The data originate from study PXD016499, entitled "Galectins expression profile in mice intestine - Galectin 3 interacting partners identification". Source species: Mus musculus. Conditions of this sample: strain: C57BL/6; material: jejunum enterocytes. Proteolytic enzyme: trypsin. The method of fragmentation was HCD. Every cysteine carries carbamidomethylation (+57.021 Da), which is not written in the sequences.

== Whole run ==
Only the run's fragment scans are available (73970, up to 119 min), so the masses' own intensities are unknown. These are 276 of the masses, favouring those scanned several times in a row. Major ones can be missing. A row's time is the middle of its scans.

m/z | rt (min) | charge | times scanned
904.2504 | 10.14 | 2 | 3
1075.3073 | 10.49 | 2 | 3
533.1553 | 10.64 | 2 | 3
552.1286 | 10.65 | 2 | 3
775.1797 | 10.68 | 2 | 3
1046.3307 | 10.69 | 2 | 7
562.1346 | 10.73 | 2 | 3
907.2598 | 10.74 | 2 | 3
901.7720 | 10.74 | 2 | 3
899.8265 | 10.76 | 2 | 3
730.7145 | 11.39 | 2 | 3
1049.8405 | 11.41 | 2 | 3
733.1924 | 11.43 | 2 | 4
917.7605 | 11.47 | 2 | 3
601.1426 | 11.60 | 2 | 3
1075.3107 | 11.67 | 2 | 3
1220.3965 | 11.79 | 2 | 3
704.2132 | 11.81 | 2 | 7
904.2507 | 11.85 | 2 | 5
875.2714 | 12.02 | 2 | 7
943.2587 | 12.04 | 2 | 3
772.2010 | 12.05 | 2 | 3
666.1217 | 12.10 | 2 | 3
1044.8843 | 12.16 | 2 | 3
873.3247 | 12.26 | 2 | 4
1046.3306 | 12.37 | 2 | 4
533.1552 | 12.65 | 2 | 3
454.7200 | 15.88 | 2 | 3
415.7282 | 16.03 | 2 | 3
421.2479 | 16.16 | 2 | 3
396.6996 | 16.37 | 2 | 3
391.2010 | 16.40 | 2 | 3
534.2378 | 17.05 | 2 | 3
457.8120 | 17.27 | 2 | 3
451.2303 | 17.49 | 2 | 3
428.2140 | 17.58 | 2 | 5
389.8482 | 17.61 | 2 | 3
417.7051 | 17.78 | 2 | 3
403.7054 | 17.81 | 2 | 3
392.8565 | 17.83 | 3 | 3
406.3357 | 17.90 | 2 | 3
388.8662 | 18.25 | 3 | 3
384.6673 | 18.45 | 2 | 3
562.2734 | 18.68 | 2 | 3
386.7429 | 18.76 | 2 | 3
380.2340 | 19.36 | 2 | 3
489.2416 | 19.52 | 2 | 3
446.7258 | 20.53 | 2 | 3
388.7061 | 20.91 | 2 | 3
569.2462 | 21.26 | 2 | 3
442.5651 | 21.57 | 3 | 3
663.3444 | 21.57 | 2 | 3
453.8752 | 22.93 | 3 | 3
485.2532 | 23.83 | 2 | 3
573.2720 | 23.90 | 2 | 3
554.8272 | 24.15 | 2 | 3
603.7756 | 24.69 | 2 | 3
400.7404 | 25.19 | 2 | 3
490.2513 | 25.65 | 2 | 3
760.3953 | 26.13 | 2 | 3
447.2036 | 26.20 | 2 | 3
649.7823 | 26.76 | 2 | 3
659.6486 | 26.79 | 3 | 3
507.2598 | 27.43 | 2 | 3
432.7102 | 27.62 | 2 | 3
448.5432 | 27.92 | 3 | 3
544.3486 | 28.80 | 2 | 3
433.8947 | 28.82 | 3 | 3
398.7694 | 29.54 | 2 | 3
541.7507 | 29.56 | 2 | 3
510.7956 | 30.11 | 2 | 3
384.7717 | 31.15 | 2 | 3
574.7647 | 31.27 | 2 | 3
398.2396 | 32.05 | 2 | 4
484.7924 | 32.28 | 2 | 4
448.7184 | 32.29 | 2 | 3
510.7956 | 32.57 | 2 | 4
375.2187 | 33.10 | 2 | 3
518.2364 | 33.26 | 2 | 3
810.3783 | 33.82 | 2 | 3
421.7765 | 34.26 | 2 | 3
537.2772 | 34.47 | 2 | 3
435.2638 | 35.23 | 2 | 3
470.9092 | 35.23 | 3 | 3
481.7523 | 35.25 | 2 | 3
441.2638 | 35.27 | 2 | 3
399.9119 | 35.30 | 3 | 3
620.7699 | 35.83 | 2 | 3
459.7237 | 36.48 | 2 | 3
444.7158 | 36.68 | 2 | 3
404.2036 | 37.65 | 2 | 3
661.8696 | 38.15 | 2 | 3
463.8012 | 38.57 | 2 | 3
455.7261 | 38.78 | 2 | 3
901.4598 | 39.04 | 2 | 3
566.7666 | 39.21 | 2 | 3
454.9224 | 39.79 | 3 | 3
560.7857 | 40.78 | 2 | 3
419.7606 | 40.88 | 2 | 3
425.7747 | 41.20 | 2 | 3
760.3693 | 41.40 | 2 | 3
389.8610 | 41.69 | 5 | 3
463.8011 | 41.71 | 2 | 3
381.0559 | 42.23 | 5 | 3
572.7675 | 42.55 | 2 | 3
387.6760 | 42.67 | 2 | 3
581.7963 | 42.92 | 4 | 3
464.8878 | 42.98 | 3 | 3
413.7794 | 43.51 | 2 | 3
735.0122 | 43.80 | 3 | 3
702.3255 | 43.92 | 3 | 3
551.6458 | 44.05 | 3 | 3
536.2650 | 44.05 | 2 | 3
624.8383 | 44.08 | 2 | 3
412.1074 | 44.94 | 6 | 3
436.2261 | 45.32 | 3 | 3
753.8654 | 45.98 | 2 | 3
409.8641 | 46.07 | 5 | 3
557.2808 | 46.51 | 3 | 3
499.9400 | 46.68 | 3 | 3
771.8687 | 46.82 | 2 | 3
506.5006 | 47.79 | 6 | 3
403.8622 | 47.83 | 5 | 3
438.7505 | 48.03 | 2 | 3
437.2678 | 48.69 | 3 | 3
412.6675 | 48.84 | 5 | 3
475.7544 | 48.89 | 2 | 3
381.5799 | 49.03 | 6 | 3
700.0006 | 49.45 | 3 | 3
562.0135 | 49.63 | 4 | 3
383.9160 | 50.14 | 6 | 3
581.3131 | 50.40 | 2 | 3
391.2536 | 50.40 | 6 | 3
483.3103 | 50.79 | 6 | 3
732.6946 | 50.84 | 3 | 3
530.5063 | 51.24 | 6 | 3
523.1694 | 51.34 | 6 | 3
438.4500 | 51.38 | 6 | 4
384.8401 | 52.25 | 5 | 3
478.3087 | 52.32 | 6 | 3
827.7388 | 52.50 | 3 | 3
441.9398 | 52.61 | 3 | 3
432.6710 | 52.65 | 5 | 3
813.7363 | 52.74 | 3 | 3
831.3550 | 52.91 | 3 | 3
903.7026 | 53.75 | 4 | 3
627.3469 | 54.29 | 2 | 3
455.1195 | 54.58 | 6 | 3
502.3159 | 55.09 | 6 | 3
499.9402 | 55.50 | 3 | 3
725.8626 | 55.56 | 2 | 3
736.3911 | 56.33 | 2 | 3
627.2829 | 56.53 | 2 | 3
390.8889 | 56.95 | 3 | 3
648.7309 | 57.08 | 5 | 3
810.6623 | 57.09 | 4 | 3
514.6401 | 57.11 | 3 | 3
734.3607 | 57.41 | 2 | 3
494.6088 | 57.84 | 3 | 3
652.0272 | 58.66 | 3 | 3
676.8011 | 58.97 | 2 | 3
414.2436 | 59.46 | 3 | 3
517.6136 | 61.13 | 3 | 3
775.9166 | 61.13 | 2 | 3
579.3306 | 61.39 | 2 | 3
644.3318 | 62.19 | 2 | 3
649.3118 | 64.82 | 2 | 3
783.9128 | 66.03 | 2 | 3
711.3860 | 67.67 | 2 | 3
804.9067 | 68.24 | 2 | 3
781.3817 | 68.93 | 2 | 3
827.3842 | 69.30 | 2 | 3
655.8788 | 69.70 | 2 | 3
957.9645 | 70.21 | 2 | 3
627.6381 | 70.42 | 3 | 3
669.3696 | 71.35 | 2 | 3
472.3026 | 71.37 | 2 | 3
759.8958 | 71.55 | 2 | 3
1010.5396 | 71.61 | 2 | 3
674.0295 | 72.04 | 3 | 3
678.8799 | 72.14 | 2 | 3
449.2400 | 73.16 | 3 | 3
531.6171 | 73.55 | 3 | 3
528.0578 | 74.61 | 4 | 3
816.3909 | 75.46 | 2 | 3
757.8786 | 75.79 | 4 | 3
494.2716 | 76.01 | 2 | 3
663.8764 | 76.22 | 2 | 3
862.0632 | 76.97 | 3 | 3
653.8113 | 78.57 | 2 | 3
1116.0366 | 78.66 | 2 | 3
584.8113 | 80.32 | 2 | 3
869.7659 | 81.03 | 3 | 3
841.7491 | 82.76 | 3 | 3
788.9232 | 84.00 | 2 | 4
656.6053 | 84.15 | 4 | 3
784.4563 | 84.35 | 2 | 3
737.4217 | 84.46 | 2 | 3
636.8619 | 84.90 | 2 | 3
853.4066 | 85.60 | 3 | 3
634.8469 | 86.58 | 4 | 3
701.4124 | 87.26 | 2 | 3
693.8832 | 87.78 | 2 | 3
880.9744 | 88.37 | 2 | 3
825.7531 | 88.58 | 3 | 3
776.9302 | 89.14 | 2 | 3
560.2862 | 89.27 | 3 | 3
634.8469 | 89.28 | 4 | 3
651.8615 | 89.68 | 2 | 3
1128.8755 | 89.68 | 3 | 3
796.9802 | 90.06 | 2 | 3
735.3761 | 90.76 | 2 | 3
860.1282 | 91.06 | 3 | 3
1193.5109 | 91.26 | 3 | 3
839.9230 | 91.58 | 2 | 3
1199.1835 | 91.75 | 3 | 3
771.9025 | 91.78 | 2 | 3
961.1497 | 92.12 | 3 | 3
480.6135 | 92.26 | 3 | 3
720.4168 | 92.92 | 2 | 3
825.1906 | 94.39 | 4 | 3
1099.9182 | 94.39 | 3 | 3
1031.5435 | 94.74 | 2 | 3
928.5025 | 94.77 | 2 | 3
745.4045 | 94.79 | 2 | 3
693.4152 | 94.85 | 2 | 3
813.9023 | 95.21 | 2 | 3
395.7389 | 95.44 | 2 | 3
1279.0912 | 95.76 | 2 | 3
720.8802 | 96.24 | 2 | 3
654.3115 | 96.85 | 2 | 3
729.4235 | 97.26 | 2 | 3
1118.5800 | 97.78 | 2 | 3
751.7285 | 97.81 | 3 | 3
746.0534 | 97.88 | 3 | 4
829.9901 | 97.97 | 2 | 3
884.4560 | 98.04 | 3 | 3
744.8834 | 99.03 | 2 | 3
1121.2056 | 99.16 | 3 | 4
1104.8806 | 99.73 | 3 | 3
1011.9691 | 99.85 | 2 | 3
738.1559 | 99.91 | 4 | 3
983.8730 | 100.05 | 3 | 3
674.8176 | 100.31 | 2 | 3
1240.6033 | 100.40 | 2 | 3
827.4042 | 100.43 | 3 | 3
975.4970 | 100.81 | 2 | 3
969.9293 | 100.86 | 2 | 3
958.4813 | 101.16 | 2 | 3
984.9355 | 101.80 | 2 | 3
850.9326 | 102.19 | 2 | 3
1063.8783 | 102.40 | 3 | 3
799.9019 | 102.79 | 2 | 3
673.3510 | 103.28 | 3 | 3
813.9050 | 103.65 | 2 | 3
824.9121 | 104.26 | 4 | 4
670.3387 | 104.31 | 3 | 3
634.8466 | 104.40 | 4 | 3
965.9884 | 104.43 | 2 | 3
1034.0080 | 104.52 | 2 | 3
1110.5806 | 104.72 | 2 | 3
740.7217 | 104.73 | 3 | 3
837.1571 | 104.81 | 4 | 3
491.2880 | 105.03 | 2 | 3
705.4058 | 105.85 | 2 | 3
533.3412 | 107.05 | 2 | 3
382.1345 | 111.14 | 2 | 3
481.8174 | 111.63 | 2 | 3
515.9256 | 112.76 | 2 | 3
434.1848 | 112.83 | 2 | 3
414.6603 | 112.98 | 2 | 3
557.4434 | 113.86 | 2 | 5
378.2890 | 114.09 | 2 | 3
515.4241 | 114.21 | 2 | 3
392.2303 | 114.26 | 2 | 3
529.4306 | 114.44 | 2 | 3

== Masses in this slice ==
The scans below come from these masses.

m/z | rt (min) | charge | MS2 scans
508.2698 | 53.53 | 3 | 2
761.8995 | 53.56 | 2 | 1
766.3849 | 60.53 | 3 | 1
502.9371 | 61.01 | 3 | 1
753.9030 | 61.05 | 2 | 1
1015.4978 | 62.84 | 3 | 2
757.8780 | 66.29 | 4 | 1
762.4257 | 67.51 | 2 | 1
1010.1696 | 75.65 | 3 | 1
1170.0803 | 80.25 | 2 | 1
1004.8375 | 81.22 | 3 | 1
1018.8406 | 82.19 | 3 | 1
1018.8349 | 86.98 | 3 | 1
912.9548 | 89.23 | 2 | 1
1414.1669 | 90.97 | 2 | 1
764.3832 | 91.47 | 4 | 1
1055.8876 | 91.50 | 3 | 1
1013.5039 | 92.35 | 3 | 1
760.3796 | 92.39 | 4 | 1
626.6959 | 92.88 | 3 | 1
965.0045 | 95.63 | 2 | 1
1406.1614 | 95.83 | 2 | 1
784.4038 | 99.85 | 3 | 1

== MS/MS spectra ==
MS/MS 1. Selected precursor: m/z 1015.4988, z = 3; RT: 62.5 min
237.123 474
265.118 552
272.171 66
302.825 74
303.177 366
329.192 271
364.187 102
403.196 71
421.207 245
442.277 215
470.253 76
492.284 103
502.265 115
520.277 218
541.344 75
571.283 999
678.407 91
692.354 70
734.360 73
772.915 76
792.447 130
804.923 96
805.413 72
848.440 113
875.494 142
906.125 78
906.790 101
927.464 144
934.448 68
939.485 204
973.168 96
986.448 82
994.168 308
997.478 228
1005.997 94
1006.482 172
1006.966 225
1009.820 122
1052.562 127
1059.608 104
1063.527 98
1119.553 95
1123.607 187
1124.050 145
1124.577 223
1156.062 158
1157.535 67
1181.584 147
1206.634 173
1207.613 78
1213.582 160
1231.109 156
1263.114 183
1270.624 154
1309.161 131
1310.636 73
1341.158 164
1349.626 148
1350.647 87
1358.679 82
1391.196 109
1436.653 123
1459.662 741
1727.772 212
Putative peptide: TYVGVVDGEKEGDSPQLM[Oxidation]AIM[Oxidation]NHVLGPR - 99%
Annotation: a2 = 237.123 | b2 = 265.118 | y2 = 272.171 | y3 = 329.192 | b3 = 364.187 | b4-H2O = 403.196 | b4 = 421.207 | y4 = 442.277 | y8²⁺ = 470.253 | a5 = 492.284 | b5-H2O = 502.265 | b5 = 520.277 | y5 = 541.344 | y6 = 678.407 | y12²⁺ = 692.354 | b7 = 734.360 | y7 = 792.447 | y14²⁺ = 804.923 | y15²⁺ = 848.440 | y26³⁺ = 927.464 | y17²⁺ = 934.448 | y8 = 939.485 | parent-CH4SO³⁺ = 994.168 | parent-NH3³⁺ = 1009.820 | y9 = 1052.562 | y10-CH4SO = 1059.608 | y10 = 1123.607 | y21²⁺ = 1156.062 | y22-CH4SO²⁺ = 1181.584 | y11-CH4SO = 1206.634 | y22²⁺ = 1213.582 | y23-CH4SO²⁺ = 1231.109 | y23²⁺ = 1263.114 | y11 = 1270.624 | y25-CH4SO²⁺ = 1309.161 | y25²⁺ = 1341.158 | b13 = 1349.626 | b14 = 1436.653

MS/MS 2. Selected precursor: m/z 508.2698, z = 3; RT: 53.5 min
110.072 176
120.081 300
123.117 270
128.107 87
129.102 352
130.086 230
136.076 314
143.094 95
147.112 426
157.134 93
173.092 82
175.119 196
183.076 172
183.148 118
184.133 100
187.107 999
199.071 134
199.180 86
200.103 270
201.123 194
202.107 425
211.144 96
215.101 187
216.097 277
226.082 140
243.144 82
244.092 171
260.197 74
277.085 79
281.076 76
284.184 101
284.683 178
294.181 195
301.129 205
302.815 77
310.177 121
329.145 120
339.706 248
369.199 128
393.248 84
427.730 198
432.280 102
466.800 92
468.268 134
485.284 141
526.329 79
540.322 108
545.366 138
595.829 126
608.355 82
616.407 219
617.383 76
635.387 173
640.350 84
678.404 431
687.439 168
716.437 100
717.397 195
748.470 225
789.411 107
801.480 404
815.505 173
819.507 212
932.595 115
Putative peptide: NEAEM[Oxidation]LAINKVFK - 99%
Annotation: imm F = 120.081 | y1-H2O = 129.102 | y1-NH3 = 130.086 | y1 = 147.112 | a2 = 216.097 | b2-H2O = 226.082 | b2 = 244.092 | y2 = 294.181 | y3 = 393.248 | y8²⁺ = 466.800 | y9²⁺ = 540.322 | y10-H2O²⁺ = 595.829 | y11-CH4SO²⁺ = 608.355 | y5 = 635.387 | y11²⁺ = 640.350 | y6 = 748.470 | y7 = 819.507 | y8 = 932.595

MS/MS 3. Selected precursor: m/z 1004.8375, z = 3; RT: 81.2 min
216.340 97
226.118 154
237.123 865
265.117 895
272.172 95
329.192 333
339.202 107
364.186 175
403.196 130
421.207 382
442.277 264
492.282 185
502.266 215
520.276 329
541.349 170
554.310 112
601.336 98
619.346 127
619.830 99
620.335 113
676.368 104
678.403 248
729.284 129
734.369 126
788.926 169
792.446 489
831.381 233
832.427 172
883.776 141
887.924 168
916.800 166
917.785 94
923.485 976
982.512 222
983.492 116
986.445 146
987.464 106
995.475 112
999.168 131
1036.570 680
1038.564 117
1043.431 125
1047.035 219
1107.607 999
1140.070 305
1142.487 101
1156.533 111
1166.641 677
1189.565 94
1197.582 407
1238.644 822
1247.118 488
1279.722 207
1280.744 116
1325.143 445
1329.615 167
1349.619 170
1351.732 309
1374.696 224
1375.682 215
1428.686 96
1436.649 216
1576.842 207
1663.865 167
Relative to scan 1, the neutral mass is about 31.98 Da lighter. Recurring here: scan 1's b13, b14, y2, y3, y4, y5, y6 and y7. Shifted by that mass, divided by the ion's charge: that scan's y11 to 1238.644, y12²⁺ to 676.368, y14²⁺ to 788.926, y21²⁺ to 1140.070, y22²⁺ to 1197.582.
Putative peptide: TYVGVVDGEKEGDSPQLMAIMNHVLGPR - 99%
Annotation: PQ internal = 226.118 | a2 = 237.123 | b2 = 265.117 | y2 = 272.172 | y3 = 329.192 | PQL internal = 339.202 | b3 = 364.186 | b4-H2O = 403.196 | b4 = 421.207 | y4 = 442.277 | a5 = 492.282 | b5-H2O = 502.266 | b5 = 520.276 | y5 = 541.349 | y10²⁺ = 554.310 | b6-H2O = 601.336 | b6 = 619.346 | y11²⁺ = 619.830 | y11²⁺ M+1 = 620.335 | y12²⁺ = 676.368 | y6 = 678.403 | b7 = 734.369 | y14²⁺ = 788.926 | y7 = 792.446 | b16²⁺ = 831.381 | y25³⁺ = 883.776 | b17²⁺ = 887.924 | y26³⁺ = 916.800 | y8 = 923.485 | parent-NH3³⁺ = 999.168 | y9 = 1036.570 | y19²⁺ = 1047.035 | y10 = 1107.607 | y21²⁺ = 1140.070 | y22²⁺ = 1197.582 | y11 = 1238.644 | y23²⁺ = 1247.118 | y25²⁺ = 1325.143 | b13 = 1349.619 | y12 = 1351.732 | y26²⁺ = 1374.696 | b14 = 1436.649 | y14 = 1576.842 | y15 = 1663.865

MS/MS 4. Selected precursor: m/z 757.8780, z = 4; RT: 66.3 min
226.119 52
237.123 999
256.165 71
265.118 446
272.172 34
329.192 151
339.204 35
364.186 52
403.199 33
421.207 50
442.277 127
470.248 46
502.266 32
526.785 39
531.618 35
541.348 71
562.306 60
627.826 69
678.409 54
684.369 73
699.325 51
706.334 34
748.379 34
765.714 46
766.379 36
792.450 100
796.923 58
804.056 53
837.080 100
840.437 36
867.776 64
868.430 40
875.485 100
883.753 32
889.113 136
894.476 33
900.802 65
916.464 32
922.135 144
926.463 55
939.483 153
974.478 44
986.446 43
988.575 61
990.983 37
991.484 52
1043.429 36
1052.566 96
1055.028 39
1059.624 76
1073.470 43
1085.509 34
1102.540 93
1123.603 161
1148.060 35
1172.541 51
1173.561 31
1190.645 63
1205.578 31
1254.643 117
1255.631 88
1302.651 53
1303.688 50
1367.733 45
Against scan 1, this peptide measures about 15.99 Da lighter. The peaks in common include scan 1's y4, y5, y6, y7, y8, y8²⁺, y9 and y10. Moved by the same mass, divided by the ion's charge: that scan's y11 to 1254.643, y12²⁺ to 684.369, y14²⁺ to 796.923, y15²⁺ to 840.437, y17²⁺ to 926.463.
Putative peptide: TYVGVVDGEKEGDSPQLMAIM[Oxidation]NHVLGPR - 99%
Annotation: PQ internal = 226.119 | a2 = 237.123 | VGV internal = 256.165 | b2 = 265.118 | y2 = 272.172 | y3 = 329.192 | PQL internal = 339.204 | b3 = 364.186 | b4-H2O = 403.199 | b4 = 421.207 | y4 = 442.277 | y8²⁺ = 470.248 | b5-H2O = 502.266 | y9²⁺ = 526.785 | y14³⁺ = 531.618 | y5 = 541.348 | y10²⁺ = 562.306 | y11²⁺ = 627.826 | y6 = 678.409 | y12²⁺ = 684.369 | y21³⁺ = 765.714 | y7 = 792.450 | y14²⁺ = 796.923 | y22³⁺ = 804.056 | y23³⁺ = 837.080 | y15²⁺ = 840.437 | y8-CH4SO = 875.485 | y25³⁺ = 889.113 | y26³⁺ = 922.135 | y17²⁺ = 926.463 | y8 = 939.483 | y9-CH4SO = 988.575 | y18²⁺ = 990.983 | y18²⁺ M+1 = 991.484 | y9 = 1052.566 | y19²⁺ = 1055.028 | y10 = 1123.603 | y21²⁺ = 1148.060 | y11-CH4SO = 1190.645 | y22²⁺ = 1205.578 | y11 = 1254.643 | y12 = 1367.733

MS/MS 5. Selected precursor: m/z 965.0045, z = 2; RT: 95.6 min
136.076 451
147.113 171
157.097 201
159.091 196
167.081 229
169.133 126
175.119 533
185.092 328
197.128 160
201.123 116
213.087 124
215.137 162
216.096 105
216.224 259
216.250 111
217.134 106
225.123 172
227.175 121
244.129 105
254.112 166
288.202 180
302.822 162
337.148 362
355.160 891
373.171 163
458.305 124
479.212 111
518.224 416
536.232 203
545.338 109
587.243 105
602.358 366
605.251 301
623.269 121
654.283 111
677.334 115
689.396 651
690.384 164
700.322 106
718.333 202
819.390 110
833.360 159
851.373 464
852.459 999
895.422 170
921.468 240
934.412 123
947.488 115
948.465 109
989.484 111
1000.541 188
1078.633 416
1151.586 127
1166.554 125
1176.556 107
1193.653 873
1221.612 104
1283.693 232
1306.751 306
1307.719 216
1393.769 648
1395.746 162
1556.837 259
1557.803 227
Putative peptide: [Acetyl]-AASTYSLDILYSGSGILR - 85% / something else - 15%
Annotation: imm Y = 136.076 | a2 = 157.097 | b2-H2O = 167.081 | y1 = 175.119 | b2 = 185.092 | SL internal = 201.123 | IL internal = 227.175 | a3 = 244.129 | b3-H2O = 254.112 | y2 = 288.202 | b4-H2O = 355.160 | b4 = 373.171 | y4 = 458.305 | YSLD internal = 479.212 | b5-H2O = 518.224 | b5 = 536.232 | y5 = 545.338 | y6 = 602.358 | b6-H2O = 605.251 | b6 = 623.269 | y7 = 689.396 | b7-H2O = 718.333 | b8-H2O = 833.360 | b8 = 851.373 | y8 = 852.459 | y10 = 1078.633 | y11 = 1193.653 | y12 = 1306.751 | y13 = 1393.769 | y14 = 1556.837

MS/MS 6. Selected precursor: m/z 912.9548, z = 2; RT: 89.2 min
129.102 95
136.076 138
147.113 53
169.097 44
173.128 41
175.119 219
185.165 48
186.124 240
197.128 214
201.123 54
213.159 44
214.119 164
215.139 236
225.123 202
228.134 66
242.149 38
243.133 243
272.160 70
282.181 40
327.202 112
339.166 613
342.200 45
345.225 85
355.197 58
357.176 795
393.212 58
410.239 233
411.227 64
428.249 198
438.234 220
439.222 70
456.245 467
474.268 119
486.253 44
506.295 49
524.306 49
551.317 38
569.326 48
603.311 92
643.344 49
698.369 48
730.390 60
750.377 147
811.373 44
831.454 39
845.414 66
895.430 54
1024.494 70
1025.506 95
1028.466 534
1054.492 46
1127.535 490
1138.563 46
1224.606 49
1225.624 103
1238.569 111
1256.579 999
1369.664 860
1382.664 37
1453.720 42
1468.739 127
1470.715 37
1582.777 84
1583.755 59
Putative peptide: ELNVIEVDYFEEAVR - 99%
Annotation: imm Y = 136.076 | y1 = 175.119 | VI-CO internal = 185.165 | NV-CO internal = 186.124 | VI internal = 213.159 | NV internal = 214.119 | a2 = 215.139 | b2-H2O = 225.123 | LN internal = 228.134 | b2 = 243.133 | LNV internal = 327.202 | b3-H2O = 339.166 | VIE internal = 342.200 | y3 = 345.225 | b3 = 357.176 | a4 = 428.249 | b4-H2O = 438.234 | b4-NH3 = 439.222 | b4 = 456.245 | y4 = 474.268 | b5-H2O = 551.317 | b5 = 569.326 | y5 = 603.311 | b6 = 698.369 | y6 = 750.377 | y8 = 1028.466 | y9 = 1127.535 | y10-H2O = 1238.569 | y10 = 1256.579 | y11 = 1369.664 | y12 = 1468.739 | y13 = 1582.777

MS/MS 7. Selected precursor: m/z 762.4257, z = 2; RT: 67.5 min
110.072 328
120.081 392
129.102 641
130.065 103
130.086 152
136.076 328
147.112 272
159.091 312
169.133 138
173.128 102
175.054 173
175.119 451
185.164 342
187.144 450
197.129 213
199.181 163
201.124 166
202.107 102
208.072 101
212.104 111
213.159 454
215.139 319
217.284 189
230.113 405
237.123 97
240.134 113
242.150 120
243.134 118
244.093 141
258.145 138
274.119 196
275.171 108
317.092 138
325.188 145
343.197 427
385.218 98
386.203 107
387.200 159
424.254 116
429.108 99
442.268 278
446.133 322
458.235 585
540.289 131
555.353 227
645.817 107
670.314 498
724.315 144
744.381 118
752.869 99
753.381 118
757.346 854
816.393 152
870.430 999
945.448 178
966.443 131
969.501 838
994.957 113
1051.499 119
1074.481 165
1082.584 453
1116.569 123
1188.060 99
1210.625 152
Putative peptide: VLTQLVLSPDAPDR - 99%
Annotation: LS-CO internal = 173.128 | y1 = 175.119 | a2 = 185.164 | LT-CO internal = 187.144 | LT-H2O internal = 197.129 | LS internal = 201.124 | TQ-H2O internal = 212.104 | b2 = 213.159 | LT internal = 215.139 | TQ internal = 230.113 | QL internal = 242.150 | LTQ-H2O internal = 325.188 | LTQ internal = 343.197 | y3 = 387.200 | b4-H2O = 424.254 | b4 = 442.268 | y4 = 458.235 | b5 = 555.353 | y6 = 670.314 | y7 = 757.346 | y8 = 870.430 | y9 = 969.501 | y10 = 1082.584

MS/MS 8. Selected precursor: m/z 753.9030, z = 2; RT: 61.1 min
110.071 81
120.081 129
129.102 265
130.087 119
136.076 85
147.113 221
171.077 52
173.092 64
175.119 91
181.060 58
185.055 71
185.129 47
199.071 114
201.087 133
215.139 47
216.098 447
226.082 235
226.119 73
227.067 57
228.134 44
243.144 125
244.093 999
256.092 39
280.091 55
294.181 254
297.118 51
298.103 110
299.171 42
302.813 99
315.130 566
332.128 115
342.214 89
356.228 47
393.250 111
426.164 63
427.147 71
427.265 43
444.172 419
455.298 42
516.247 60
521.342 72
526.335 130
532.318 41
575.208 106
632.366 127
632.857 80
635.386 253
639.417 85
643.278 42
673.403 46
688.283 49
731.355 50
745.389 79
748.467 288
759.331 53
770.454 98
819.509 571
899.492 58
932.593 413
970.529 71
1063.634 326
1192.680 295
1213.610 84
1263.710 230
Compared with scan 2, the neutral mass is about 16.00 Da lighter. Shared peaks include scan 2's b2, y1, y2, y3, y5, y6, y7 and y8. Moved by the same mass, divided by the ion's charge: that scan's y9²⁺ to 532.318, y11²⁺ to 632.366.
Putative peptide: NEAEMLAINKVFK - 99%
Annotation: imm F = 120.081 | y1-H2O = 129.102 | y1-NH3 = 130.087 | y1 = 147.113 | EA-CO internal = 173.092 | LA internal = 185.129 | EA internal = 201.087 | a2 = 216.098 | b2-H2O = 226.082 | b2-NH3 = 227.067 | IN internal = 228.134 | NK internal = 243.144 | b2 = 244.093 | y2 = 294.181 | b3-H2O = 297.118 | b3-NH3 = 298.103 | AIN internal = 299.171 | b3 = 315.130 | AEM internal = 332.128 | NKV internal = 342.214 | INK internal = 356.228 | y3 = 393.250 | b4-H2O = 426.164 | b4-NH3 = 427.147 | AINK internal = 427.265 | b4 = 444.172 | INKV internal = 455.298 | y4 = 521.342 | y9²⁺ = 532.318 | b5 = 575.208 | y11²⁺ = 632.366 | y5 = 635.386 | parent-NH3²⁺ = 745.389 | y6 = 748.467 | b7 = 759.331 | y7 = 819.509 | y8 = 932.593 | y9 = 1063.634 | y10 = 1192.680 | b11 = 1213.610 | y11 = 1263.710

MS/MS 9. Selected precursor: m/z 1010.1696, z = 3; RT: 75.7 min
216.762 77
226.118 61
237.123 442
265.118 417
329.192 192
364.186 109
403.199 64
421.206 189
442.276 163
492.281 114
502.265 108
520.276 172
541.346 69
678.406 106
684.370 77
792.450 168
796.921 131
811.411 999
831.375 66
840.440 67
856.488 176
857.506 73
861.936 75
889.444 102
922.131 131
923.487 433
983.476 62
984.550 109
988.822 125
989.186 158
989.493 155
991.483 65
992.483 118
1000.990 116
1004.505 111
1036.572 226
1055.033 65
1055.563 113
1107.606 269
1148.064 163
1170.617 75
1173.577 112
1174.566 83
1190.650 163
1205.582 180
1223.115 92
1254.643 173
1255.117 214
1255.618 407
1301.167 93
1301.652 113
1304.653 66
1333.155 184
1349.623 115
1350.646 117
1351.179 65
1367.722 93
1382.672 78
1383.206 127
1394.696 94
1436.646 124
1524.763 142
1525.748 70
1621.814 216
The same neutral mass as scan 4, at another charge, but 9 min later. A modification may sit on another residue here, which would move the fragments between the two sites. Shared peaks include that scan's y12, y12²⁺, y14²⁺, y15²⁺, y19²⁺, y21²⁺, y22²⁺ and y26³⁺.
Putative peptide: TYVGVVDGEKEGDSPQLM[Oxidation]AIMNHVLGPR - 99%
Annotation: PQ internal = 226.118 | a2 = 237.123 | b2 = 265.118 | y3 = 329.192 | b3 = 364.186 | b4-H2O = 403.199 | b4 = 421.206 | y4 = 442.276 | a5 = 492.281 | b5-H2O = 502.265 | b5 = 520.276 | y5 = 541.346 | y6 = 678.406 | y12²⁺ = 684.370 | y7 = 792.450 | y14²⁺ = 796.921 | b16²⁺ = 831.375 | y15²⁺ = 840.440 | y16-NH3²⁺ = 889.444 | y26³⁺ = 922.131 | y8 = 923.487 | y9 = 1036.572 | y19²⁺ = 1055.033 | y10 = 1107.606 | y21²⁺ = 1148.064 | y22-CH4SO²⁺ = 1173.577 | y11-CH4SO = 1190.650 | y22²⁺ = 1205.582 | y23-CH4SO²⁺ = 1223.115 | y11 = 1254.643 | y23²⁺ = 1255.117 | y23²⁺ M+1 = 1255.618 | y24²⁺ = 1304.653 | y25²⁺ = 1333.155 | b13 = 1349.623 | b25²⁺ = 1350.646 | y12 = 1367.722 | y26²⁺ = 1382.672 | b14 = 1436.646
Likely co-fragmented peptide: ILATPPQEDAPSVDIANIR, 2+, precursor 1010.54. Ions: y9 = 984.550 | y11 = 1170.617 | y14 = 1524.763 | y15 = 1621.814

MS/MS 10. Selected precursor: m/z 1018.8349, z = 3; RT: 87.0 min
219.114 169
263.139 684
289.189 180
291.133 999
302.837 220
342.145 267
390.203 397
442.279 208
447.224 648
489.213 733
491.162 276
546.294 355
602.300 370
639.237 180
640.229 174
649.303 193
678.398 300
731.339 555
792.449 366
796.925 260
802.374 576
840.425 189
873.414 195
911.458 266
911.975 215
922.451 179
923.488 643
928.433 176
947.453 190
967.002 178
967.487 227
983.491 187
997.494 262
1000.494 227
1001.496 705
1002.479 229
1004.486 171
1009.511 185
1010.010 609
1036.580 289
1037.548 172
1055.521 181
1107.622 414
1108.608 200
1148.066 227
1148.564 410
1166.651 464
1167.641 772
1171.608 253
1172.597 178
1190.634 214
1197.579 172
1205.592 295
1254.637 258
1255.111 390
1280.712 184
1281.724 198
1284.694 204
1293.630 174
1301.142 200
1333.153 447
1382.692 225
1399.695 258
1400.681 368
Against scan 1, the neutral mass is about 10.01 Da heavier. Recurring here: scan 1's y4, y6 and y7.
Putative peptide: [Delta:H(2)C(2)]-TYVGVVDGEKEGDSPQLM[Oxidation]AIMNHVLGPR - 85% / something else - 15%
Annotation: a2 = 263.139 | b2 = 291.133 | b3 = 390.203 | y4 = 442.279 | b4 = 447.224 | b5 = 546.294 | b11²⁺ = 602.300 | y6 = 678.398 | y7 = 792.449 | y14²⁺ = 796.925 | y8 = 923.488 | b9-H2O = 928.433 | y9 = 1036.580 | y10 = 1107.622 | y21²⁺ = 1148.066 | y21²⁺ M+1 = 1148.564 | y22²⁺ = 1205.592 | y11 = 1254.637 | y23²⁺ = 1255.111 | y25²⁺ = 1333.153 | y26²⁺ = 1382.692

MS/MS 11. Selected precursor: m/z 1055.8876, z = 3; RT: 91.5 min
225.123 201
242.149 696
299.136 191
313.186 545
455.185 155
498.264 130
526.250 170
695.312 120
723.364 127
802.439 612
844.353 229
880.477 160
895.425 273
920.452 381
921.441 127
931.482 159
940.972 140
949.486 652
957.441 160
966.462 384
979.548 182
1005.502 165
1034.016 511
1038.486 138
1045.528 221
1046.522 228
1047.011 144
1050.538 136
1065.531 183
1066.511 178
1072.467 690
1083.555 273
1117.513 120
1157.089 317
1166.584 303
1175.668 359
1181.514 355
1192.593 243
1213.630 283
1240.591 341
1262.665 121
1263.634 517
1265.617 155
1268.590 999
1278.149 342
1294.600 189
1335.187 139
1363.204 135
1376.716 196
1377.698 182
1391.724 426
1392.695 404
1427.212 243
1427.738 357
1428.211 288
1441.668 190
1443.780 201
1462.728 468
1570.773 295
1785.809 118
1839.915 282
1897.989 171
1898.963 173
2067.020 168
Putative peptide: IQAAGGIELFVGGIGPDGHIAFNEPGSSLVSR - 99%
Annotation: b2-NH3 = 225.123 | b2 = 242.149 | b3 = 313.186 | b6 = 498.264 | b8-NH3 = 723.364 | y8 = 802.439 | y18²⁺ = 920.452 | y9 = 931.482 | y20²⁺ = 1005.502 | y21²⁺ = 1034.016 | y10 = 1045.528 | y10 M+1 = 1046.522 | y22²⁺ = 1083.555 | y23²⁺ = 1157.089 | y11 = 1192.593 | y24²⁺ = 1213.630 | y12 = 1263.634 | y25²⁺ = 1278.149 | y27²⁺ = 1363.204 | y13 = 1376.716 | y28²⁺ = 1391.724 | y29²⁺ = 1427.212 | y30²⁺ = 1462.728 | y15 = 1570.773 | y18 = 1839.915 | y21 = 2067.020
Likely co-fragmented peptide: YYGGTEFIDELEM[Oxidation]LCQK, 2+, precursor 1056.47. Ions: y9 = 1181.514 | y10 = 1294.600 | y11 = 1441.668 | y15 = 1785.809

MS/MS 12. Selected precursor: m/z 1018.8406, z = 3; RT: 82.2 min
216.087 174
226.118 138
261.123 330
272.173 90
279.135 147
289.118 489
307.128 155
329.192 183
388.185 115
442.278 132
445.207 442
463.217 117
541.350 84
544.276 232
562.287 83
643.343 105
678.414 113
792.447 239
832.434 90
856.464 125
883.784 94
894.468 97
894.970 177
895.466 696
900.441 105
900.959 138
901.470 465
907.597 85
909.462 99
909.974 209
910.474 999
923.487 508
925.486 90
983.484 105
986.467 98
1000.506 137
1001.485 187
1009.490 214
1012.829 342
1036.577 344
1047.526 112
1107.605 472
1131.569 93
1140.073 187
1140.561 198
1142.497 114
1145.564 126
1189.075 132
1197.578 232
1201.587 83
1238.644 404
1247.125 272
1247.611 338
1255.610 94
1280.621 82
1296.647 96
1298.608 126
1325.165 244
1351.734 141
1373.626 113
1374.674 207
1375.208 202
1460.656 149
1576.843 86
Against scan 3, this peptide measures about 42.01 Da heavier. The peaks in common include that scan's y11, y12, y14, y21²⁺, y22²⁺, y23²⁺, y25²⁺ and y26²⁺. Shifted by that mass: that scan's b2 to 307.128, b4 to 463.217, b5 to 562.287.
Putative peptide: [Acetyl]-TYVGVVDGEKEGDSPQLMAIMNHVLGPR - 65% / something else - 35%
Annotation: PQ internal = 226.118 | y2 = 272.173 | a2 = 279.135 | b2-H2O = 289.118 | b2 = 307.128 | y3 = 329.192 | b3-H2O = 388.185 | y4 = 442.278 | b4-H2O = 445.207 | b4 = 463.217 | y5 = 541.350 | b5-H2O = 544.276 | b5 = 562.287 | b6-H2O = 643.343 | y6 = 678.414 | y7 = 792.447 | y15²⁺ = 832.434 | y17-H2O²⁺ = 909.462 | y8 = 923.487 | parent-H2O³⁺ = 1012.829 | y9 = 1036.577 | y10 = 1107.605 | y21-NH3²⁺ = 1131.569 | y21²⁺ = 1140.073 | b22²⁺ = 1189.075 | y22²⁺ = 1197.578 | b11-H2O = 1201.587 | y11 = 1238.644 | y23²⁺ = 1247.125 | y24²⁺ = 1296.647 | b24-NH3²⁺ = 1298.608 | y25²⁺ = 1325.165 | y12 = 1351.734 | b13-H2O = 1373.626 | y26²⁺ = 1374.674 | b14-H2O = 1460.656 | y14 = 1576.843

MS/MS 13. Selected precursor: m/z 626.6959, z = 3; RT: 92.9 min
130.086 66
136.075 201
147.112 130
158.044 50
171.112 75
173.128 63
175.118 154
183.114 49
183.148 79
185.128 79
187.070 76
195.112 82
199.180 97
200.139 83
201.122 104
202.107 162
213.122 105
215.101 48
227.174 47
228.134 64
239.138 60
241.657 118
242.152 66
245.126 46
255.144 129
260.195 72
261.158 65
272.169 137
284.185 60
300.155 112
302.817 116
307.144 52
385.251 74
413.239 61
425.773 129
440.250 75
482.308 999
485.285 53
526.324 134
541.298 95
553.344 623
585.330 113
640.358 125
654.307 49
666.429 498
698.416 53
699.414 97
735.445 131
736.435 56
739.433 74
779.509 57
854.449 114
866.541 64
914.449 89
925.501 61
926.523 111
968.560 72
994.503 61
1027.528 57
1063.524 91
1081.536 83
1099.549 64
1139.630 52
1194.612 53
Putative peptide: LGEIQVVDASSLLAPLPR - 99%
Annotation: b2 = 171.112 | SL-CO internal = 173.128 | y1 = 175.118 | SL-H2O internal = 183.114 | LA internal = 185.128 | GE internal = 187.070 | LL-CO internal = 199.180 | QV-CO internal = 200.139 | SL internal = 201.122 | VD internal = 215.101 | LL internal = 227.174 | QV internal = 228.134 | y4²⁺ = 241.657 | y2-NH3 = 255.144 | y2 = 272.169 | b3 = 300.155 | y3 = 385.251 | b4 = 413.239 | y4 = 482.308 | b5 = 541.298 | y5 = 553.344 | b6 = 640.358 | y6 = 666.429 | b7 = 739.433 | y7 = 779.509 | b8 = 854.449 | y8 = 866.541 | b9 = 925.501 | b10-H2O = 994.503 | b11-H2O = 1081.536 | b11 = 1099.549 | y11 = 1139.630 | b12-H2O = 1194.612

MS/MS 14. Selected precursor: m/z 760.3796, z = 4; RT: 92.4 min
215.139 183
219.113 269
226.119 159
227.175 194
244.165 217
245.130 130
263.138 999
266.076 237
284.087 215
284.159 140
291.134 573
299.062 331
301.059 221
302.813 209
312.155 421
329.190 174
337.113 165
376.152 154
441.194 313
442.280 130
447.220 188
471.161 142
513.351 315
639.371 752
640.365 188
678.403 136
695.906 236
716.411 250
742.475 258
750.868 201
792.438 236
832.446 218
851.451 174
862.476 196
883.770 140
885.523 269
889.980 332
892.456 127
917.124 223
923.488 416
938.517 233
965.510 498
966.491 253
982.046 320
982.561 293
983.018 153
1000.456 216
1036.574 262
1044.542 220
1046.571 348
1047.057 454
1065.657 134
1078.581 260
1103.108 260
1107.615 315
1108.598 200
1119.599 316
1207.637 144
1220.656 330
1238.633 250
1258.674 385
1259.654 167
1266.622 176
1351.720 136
Putative peptide: [Delta:H(2)C(2)]-TYVGVVDGEKEGDSPQLMAIMNHVLGPR - 30% / something else - 70%
Annotation: a2 = 263.138 | b2 = 291.134 | y3 = 329.190 | y4 = 442.280 | b4 = 447.220 | y6 = 678.403 | y7 = 792.438 | y15²⁺ = 832.446 | y25³⁺ = 883.770 | y8 = 923.488 | y9 = 1036.574 | y10 = 1107.615 | y11 = 1238.633 | y12 = 1351.720

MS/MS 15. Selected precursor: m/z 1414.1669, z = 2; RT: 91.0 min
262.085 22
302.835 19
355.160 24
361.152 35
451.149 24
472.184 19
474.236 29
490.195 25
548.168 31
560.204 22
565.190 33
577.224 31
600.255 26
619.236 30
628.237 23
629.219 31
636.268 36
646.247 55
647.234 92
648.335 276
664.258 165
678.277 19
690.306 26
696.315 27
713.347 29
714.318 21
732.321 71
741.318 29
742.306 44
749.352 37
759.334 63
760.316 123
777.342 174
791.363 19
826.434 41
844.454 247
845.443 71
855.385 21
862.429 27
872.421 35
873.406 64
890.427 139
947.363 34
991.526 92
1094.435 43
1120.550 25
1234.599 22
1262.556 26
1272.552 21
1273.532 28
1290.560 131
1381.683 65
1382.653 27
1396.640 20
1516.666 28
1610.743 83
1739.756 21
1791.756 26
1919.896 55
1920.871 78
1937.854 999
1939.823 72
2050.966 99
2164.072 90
Putative peptide: SSEM[Oxidation]NVLIPTEGGDFNEFPVPEQFK - 99%
Annotation: M[Oxidation]N internal = 262.085 | PEQ internal = 355.160 | M[Oxidation]NV internal = 361.152 | b4 = 451.149 | M[Oxidation]NVL internal = 474.236 | EM[Oxidation]NV internal = 490.195 | b5-NH3 = 548.168 | b5 = 565.190 | a6 = 636.268 | b6-H2O = 646.247 | b6-NH3 = 647.234 | y5 = 648.335 | b6 = 664.258 | b7-CH4SO = 713.347 | a7 = 749.352 | b7-H2O = 759.334 | b7-NH3 = 760.316 | b7 = 777.342 | y7-H2O = 826.434 | y7 = 844.454 | a8 = 862.429 | b8-H2O = 872.421 | b8-NH3 = 873.406 | b8 = 890.427 | y8 = 991.526 | y9 = 1120.550 | y10 = 1234.599 | y11 = 1381.683 | y14 = 1610.743 | y17-H2O = 1919.896 | y17-NH3 = 1920.871 | y17 = 1937.854 | y18 = 2050.966 | y19 = 2164.072

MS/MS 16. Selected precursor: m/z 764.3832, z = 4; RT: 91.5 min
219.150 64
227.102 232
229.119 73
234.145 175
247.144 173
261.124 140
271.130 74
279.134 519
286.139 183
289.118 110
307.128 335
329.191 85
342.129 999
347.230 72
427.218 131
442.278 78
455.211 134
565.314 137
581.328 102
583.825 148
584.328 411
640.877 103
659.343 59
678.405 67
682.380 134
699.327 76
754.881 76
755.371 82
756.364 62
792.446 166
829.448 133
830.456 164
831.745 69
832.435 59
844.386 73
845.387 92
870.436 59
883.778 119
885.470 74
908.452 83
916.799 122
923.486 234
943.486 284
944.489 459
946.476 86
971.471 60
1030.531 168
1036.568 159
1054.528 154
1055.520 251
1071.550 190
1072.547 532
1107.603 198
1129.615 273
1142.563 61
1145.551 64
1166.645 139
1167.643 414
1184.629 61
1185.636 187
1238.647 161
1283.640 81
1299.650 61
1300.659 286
Putative peptide: [Acetyl]-TYVGVVDGEKEGDSPQLMAIMNHVLGPR - 35% / something else - 65%
Annotation: a2 = 279.134 | b2-H2O = 289.118 | b2 = 307.128 | y3 = 329.191 | y4 = 442.278 | y6 = 678.405 | y7 = 792.446 | y23³⁺ = 831.745 | y15²⁺ = 832.435 | y25³⁺ = 883.778 | y26³⁺ = 916.799 | y8 = 923.486 | y9 = 1036.568 | y10 = 1107.603 | y11 = 1238.647

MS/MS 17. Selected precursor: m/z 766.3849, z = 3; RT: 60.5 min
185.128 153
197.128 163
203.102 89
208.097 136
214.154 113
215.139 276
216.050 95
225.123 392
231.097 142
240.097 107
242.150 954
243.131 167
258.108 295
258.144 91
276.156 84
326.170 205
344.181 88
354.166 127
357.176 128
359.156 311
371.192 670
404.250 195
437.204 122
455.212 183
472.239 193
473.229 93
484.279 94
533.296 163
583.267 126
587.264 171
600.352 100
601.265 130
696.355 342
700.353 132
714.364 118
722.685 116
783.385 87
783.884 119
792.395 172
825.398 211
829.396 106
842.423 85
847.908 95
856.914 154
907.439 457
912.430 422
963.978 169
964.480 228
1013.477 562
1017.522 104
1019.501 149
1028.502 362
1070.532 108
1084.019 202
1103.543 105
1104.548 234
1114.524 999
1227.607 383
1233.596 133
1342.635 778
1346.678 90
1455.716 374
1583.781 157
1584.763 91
Putative peptide: IQEITEQLDITTSEYEKEK - 99%
Annotation: IT-H2O internal = 197.128 | TT internal = 203.102 | a2 = 214.154 | IT internal = 215.139 | b2-NH3 = 225.123 | TE internal = 231.097 | QE-H2O internal = 240.097 | b2 = 242.150 | QE internal = 258.108 | y2-H2O = 258.144 | y2 = 276.156 | EIT-H2O internal = 326.170 | EIT internal = 344.181 | b3-NH3 = 354.166 | QLD internal = 357.176 | TEQ internal = 359.156 | b3 = 371.192 | y3 = 404.250 | QEIT internal = 472.239 | b4 = 484.279 | y4 = 533.296 | y5 = 696.355 | b6 = 714.364 | y13-H2O²⁺ = 783.385 | y13-NH3²⁺ = 783.884 | y13²⁺ = 792.395 | y6 = 825.398 | b7 = 842.423 | y14-H2O²⁺ = 847.908 | y14²⁺ = 856.914 | y15²⁺ = 907.439 | y7 = 912.430 | y16²⁺ = 963.978 | y16²⁺ M+1 = 964.480 | y8 = 1013.477 | y17-H2O²⁺ = 1019.501 | y17²⁺ = 1028.502 | b9 = 1070.532 | y18-NH3²⁺ = 1084.019 | y9 = 1114.524 | y10 = 1227.607 | y11 = 1342.635 | y12 = 1455.716 | y13 = 1583.781 | b14-NH3 = 1584.763

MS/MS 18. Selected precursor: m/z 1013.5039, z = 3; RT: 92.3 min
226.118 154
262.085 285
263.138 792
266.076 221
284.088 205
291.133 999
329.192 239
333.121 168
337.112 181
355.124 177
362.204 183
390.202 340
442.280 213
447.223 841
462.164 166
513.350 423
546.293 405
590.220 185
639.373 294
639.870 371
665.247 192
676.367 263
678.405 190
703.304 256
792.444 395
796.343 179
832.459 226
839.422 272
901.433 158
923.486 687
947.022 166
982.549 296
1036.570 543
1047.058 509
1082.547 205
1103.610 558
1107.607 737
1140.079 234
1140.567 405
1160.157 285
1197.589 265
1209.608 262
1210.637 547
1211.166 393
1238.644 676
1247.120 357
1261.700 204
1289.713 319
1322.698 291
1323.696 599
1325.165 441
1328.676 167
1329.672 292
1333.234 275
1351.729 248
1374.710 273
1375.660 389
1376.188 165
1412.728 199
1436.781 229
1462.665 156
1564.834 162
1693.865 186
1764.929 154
Against scan 10, this peptide measures about 15.99 Da lighter. The peaks in common include scan 10's b4, b5, y4, y6, y7, y8, y9 and y10. Shifted by that mass, divided by the ion's charge: scan 10's y11 to 1238.644, y21²⁺ to 1140.079, y22²⁺ to 1197.589, y23²⁺ to 1247.120, y25²⁺ to 1325.165.
Putative peptide: [Delta:H(2)C(2)]-TYVGVVDGEKEGDSPQLMAIMNHVLGPR - 75% / something else - 25%
Annotation: PQ internal = 226.118 | a2 = 263.138 | b2 = 291.133 | y3 = 329.192 | a3 = 362.204 | b3 = 390.202 | y4 = 442.280 | b4 = 447.223 | b5 = 546.293 | y12²⁺ = 676.367 | y6 = 678.405 | y7 = 792.444 | y8 = 923.486 | y9 = 1036.570 | y10 = 1107.607 | y21²⁺ = 1140.079 | y22²⁺ = 1197.589 | y11 = 1238.644 | y23²⁺ = 1247.120 | y25²⁺ = 1325.165 | y12 = 1351.729 | y26²⁺ = 1374.710 | b14 = 1462.665

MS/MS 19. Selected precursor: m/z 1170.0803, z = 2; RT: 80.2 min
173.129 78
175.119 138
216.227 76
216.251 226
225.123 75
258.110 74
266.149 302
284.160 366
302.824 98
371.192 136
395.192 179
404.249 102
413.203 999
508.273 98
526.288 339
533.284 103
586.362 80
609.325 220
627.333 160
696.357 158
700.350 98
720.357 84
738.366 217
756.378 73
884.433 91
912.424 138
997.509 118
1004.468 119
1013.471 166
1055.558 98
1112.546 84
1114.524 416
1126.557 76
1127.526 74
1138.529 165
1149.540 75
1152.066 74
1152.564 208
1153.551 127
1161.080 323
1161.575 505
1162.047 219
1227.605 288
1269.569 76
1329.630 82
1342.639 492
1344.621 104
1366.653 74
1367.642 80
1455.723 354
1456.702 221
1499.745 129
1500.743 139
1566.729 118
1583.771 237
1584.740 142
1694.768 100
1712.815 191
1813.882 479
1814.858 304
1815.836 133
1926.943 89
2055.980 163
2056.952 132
Against scan 17, this peptide measures about 42.01 Da heavier. The peaks in common include that scan's y5, y7, y8, y9, y10, y11, y12 and y13. Shifted by that mass: scan 17's b2 to 284.160, b3 to 413.203, b4 to 526.288, b6 to 756.378, b7 to 884.433.
Putative peptide: [Acetyl]-IQEITEQLDITTSEYEKEK - 65% / something else - 35%
Annotation: b2-H2O = 266.149 | b2 = 284.160 | QEI internal = 371.192 | b3-H2O = 395.192 | y3 = 404.249 | b3 = 413.203 | b4-H2O = 508.273 | b4 = 526.288 | y4 = 533.284 | b5-H2O = 609.325 | b5 = 627.333 | y5 = 696.357 | b6-H2O = 738.366 | b6 = 756.378 | b7 = 884.433 | y7 = 912.424 | b8 = 997.509 | y8 = 1013.471 | b9 = 1112.546 | y9 = 1114.524 | parent-H2O²⁺ = 1161.080 | parent-NH3²⁺ = 1161.575 | y10 = 1227.605 | y11 = 1342.639 | y12 = 1455.723 | y13-NH3 = 1566.729 | y13 = 1583.771 | y14 = 1712.815 | y15 = 1813.882 | y16 = 1926.943 | y17 = 2055.980

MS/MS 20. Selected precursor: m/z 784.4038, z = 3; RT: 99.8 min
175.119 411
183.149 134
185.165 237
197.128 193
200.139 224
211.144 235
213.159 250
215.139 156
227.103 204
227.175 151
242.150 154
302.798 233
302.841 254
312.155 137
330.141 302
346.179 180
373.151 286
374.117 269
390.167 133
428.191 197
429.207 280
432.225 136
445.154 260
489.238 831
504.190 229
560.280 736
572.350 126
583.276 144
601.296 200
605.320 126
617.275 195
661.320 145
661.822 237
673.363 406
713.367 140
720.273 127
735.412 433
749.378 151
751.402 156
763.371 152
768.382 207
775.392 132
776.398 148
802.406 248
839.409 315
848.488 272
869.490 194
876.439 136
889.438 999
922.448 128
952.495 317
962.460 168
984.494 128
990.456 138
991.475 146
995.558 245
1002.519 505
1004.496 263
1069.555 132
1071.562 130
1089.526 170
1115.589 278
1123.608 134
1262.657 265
Putative peptide: SNQVTAPEYVFLISELAGEQR - 99%
Annotation: y1 = 175.119 | PE internal = 227.103 | LI internal = 227.175 | LAG internal = 242.150 | b3 = 330.141 | PEY internal = 390.167 | b4 = 429.207 | y3 = 432.225 | y4 = 489.238 | y5 = 560.280 | b6-H2O = 583.276 | b6 = 601.296 | y6 = 673.363 | y7 = 802.406 | y8 = 889.438 | a9 = 962.460 | b9 = 990.456 | y9 = 1002.519 | b10 = 1089.526 | y10 = 1115.589 | y11 = 1262.657

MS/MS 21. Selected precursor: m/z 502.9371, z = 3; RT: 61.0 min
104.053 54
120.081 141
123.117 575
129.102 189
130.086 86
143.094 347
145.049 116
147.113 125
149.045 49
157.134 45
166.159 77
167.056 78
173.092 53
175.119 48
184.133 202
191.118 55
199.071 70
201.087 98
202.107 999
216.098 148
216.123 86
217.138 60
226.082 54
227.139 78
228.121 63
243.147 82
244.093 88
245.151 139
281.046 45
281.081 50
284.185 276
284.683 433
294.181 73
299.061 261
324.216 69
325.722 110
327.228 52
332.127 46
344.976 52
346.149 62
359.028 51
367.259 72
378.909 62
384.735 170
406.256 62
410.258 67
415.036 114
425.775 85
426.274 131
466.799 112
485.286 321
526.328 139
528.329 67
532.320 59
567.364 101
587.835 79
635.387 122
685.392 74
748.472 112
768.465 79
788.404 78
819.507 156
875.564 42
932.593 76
The same neutral mass as scan 8, at another charge and at about the same time. Recurring here: that scan's b2, y1, y2, y5, y6, y7, y8 and y9²⁺.
Putative peptide: NEAEMLAINKVFK - 99%
Annotation: imm M = 104.053 | imm F = 120.081 | y1-H2O = 129.102 | y1-NH3 = 130.086 | y1 = 147.113 | a2 = 216.098 | b2-H2O = 226.082 | b2 = 244.093 | y2 = 294.181 | y7²⁺ = 410.258 | y8²⁺ = 466.799 | y9²⁺ = 532.320 | y10-H2O²⁺ = 587.835 | y5 = 635.387 | y6 = 748.472 | y7 = 819.507 | y8 = 932.593

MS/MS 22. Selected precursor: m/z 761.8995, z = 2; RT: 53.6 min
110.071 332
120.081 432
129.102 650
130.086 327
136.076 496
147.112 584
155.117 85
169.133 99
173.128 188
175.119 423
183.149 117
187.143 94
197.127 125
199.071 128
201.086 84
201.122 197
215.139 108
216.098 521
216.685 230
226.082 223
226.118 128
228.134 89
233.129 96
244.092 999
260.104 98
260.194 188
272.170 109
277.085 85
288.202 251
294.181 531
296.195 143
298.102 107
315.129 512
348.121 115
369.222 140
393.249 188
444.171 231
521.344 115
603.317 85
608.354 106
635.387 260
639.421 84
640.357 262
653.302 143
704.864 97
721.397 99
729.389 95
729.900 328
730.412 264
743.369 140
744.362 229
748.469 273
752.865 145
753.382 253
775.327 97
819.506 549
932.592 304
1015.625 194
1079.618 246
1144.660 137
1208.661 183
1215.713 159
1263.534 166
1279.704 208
The same neutral mass as scan 2, at another charge and at about the same time. Shared peaks include that scan's y1, y2, y3, y5, y6, y7, y8 and y11²⁺.
Putative peptide: NEAEM[Oxidation]LAINKVFK - 99%
Annotation: imm F = 120.081 | y1-H2O = 129.102 | y1-NH3 = 130.086 | y1 = 147.112 | EA internal = 201.086 | a2 = 216.098 | b2-H2O = 226.082 | IN internal = 228.134 | b2 = 244.092 | EM[Oxidation] internal = 277.085 | y2 = 294.181 | b3-NH3 = 298.102 | b3 = 315.129 | AEM[Oxidation] internal = 348.121 | y3 = 393.249 | b4 = 444.171 | y4 = 521.344 | y11-CH4SO²⁺ = 608.354 | y5 = 635.387 | y11²⁺ = 640.357 | parent-CH4SO²⁺ = 729.900 | y6 = 748.469 | parent-NH3²⁺ = 753.382 | b7 = 775.327 | y7 = 819.506 | y8 = 932.592 | y9-CH4SO = 1015.625 | y9 = 1079.618 | y10 = 1208.661 | y11-CH4SO = 1215.713 | y11 = 1279.704

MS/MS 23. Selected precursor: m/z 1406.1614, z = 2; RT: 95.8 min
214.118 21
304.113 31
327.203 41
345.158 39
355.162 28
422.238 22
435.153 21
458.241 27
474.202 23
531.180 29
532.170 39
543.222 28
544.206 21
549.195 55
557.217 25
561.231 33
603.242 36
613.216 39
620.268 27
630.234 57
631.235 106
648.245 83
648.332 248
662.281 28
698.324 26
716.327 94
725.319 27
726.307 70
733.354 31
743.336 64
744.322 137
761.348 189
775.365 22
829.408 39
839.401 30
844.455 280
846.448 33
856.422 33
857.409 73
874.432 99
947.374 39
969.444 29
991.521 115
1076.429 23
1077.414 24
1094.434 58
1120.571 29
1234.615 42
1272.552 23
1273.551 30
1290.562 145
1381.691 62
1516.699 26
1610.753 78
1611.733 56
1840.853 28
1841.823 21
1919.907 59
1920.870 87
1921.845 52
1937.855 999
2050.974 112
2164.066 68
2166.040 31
Compared with scan 15, the neutral mass is about 16.01 Da lighter. Shared peaks include scan 15's y7, y8, y9, y10, y11, y14, y18 and y19. Moved by the same mass: scan 15's b7 to 761.348, b8 to 874.432.
Putative peptide: SSEMNVLIPTEGGDFNEFPVPEQFK - 99%
Annotation: NV internal = 214.118 | b3 = 304.113 | NVL internal = 327.203 | MNV internal = 345.158 | PEQ internal = 355.162 | y3 = 422.238 | b4 = 435.153 | MNVL internal = 458.241 | EMNV internal = 474.202 | b5-H2O = 531.180 | b5-NH3 = 532.170 | b5 = 549.195 | PTEGGD internal = 557.217 | b6-NH3 = 631.235 | y5 = 648.332 | a7 = 733.354 | b7-H2O = 743.336 | b7-NH3 = 744.322 | b7 = 761.348 | y7 = 844.455 | b8-H2O = 856.422 | b8-NH3 = 857.409 | b8 = 874.432 | y17²⁺ = 969.444 | y8 = 991.521 | y9 = 1120.571 | y10 = 1234.615 | y11 = 1381.691 | y14 = 1610.753 | y16 = 1840.853 | y17-H2O = 1919.907 | y17-NH3 = 1920.870 | y18 = 2050.974 | y19 = 2164.066

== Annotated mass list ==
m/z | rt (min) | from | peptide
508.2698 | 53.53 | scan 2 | NEAEM[Oxidation]LAINKVFK
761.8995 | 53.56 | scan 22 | NEAEM[Oxidation]LAINKVFK
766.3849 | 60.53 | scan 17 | IQEITEQLDITTSEYEKEK
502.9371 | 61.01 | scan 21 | NEAEMLAINKVFK
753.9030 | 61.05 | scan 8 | NEAEMLAINKVFK
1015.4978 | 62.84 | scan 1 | TYVGVVDGEKEGDSPQLM[Oxidation]AIM[Oxidation]NHVLGPR
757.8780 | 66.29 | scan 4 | TYVGVVDGEKEGDSPQLMAIM[Oxidation]NHVLGPR
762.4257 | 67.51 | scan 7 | VLTQLVLSPDAPDR
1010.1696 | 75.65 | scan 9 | TYVGVVDGEKEGDSPQLM[Oxidation]AIMNHVLGPR
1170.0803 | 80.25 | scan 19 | [Acetyl]-IQEITEQLDITTSEYEKEK (uncertain)
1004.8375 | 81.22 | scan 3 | TYVGVVDGEKEGDSPQLMAIMNHVLGPR
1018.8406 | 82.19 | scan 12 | [Acetyl]-TYVGVVDGEKEGDSPQLMAIMNHVLGPR (uncertain)
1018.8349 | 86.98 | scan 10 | [Delta:H(2)C(2)]-TYVGVVDGEKEGDSPQLM[Oxidation]AIMNHVLGPR
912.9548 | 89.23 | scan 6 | ELNVIEVDYFEEAVR
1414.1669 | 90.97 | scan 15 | SSEM[Oxidation]NVLIPTEGGDFNEFPVPEQFK
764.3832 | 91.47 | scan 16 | [Acetyl]-TYVGVVDGEKEGDSPQLMAIMNHVLGPR (only a guess)
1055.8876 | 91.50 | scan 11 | IQAAGGIELFVGGIGPDGHIAFNEPGSSLVSR
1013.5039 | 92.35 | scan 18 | [Delta:H(2)C(2)]-TYVGVVDGEKEGDSPQLMAIMNHVLGPR (uncertain)
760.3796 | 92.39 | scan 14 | [Delta:H(2)C(2)]-TYVGVVDGEKEGDSPQLMAIMNHVLGPR (only a guess)
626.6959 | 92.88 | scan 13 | LGEIQVVDASSLLAPLPR
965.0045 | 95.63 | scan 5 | [Acetyl]-AASTYSLDILYSGSGILR
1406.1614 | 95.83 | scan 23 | SSEMNVLIPTEGGDFNEFPVPEQFK
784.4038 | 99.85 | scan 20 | SNQVTAPEYVFLISELAGEQR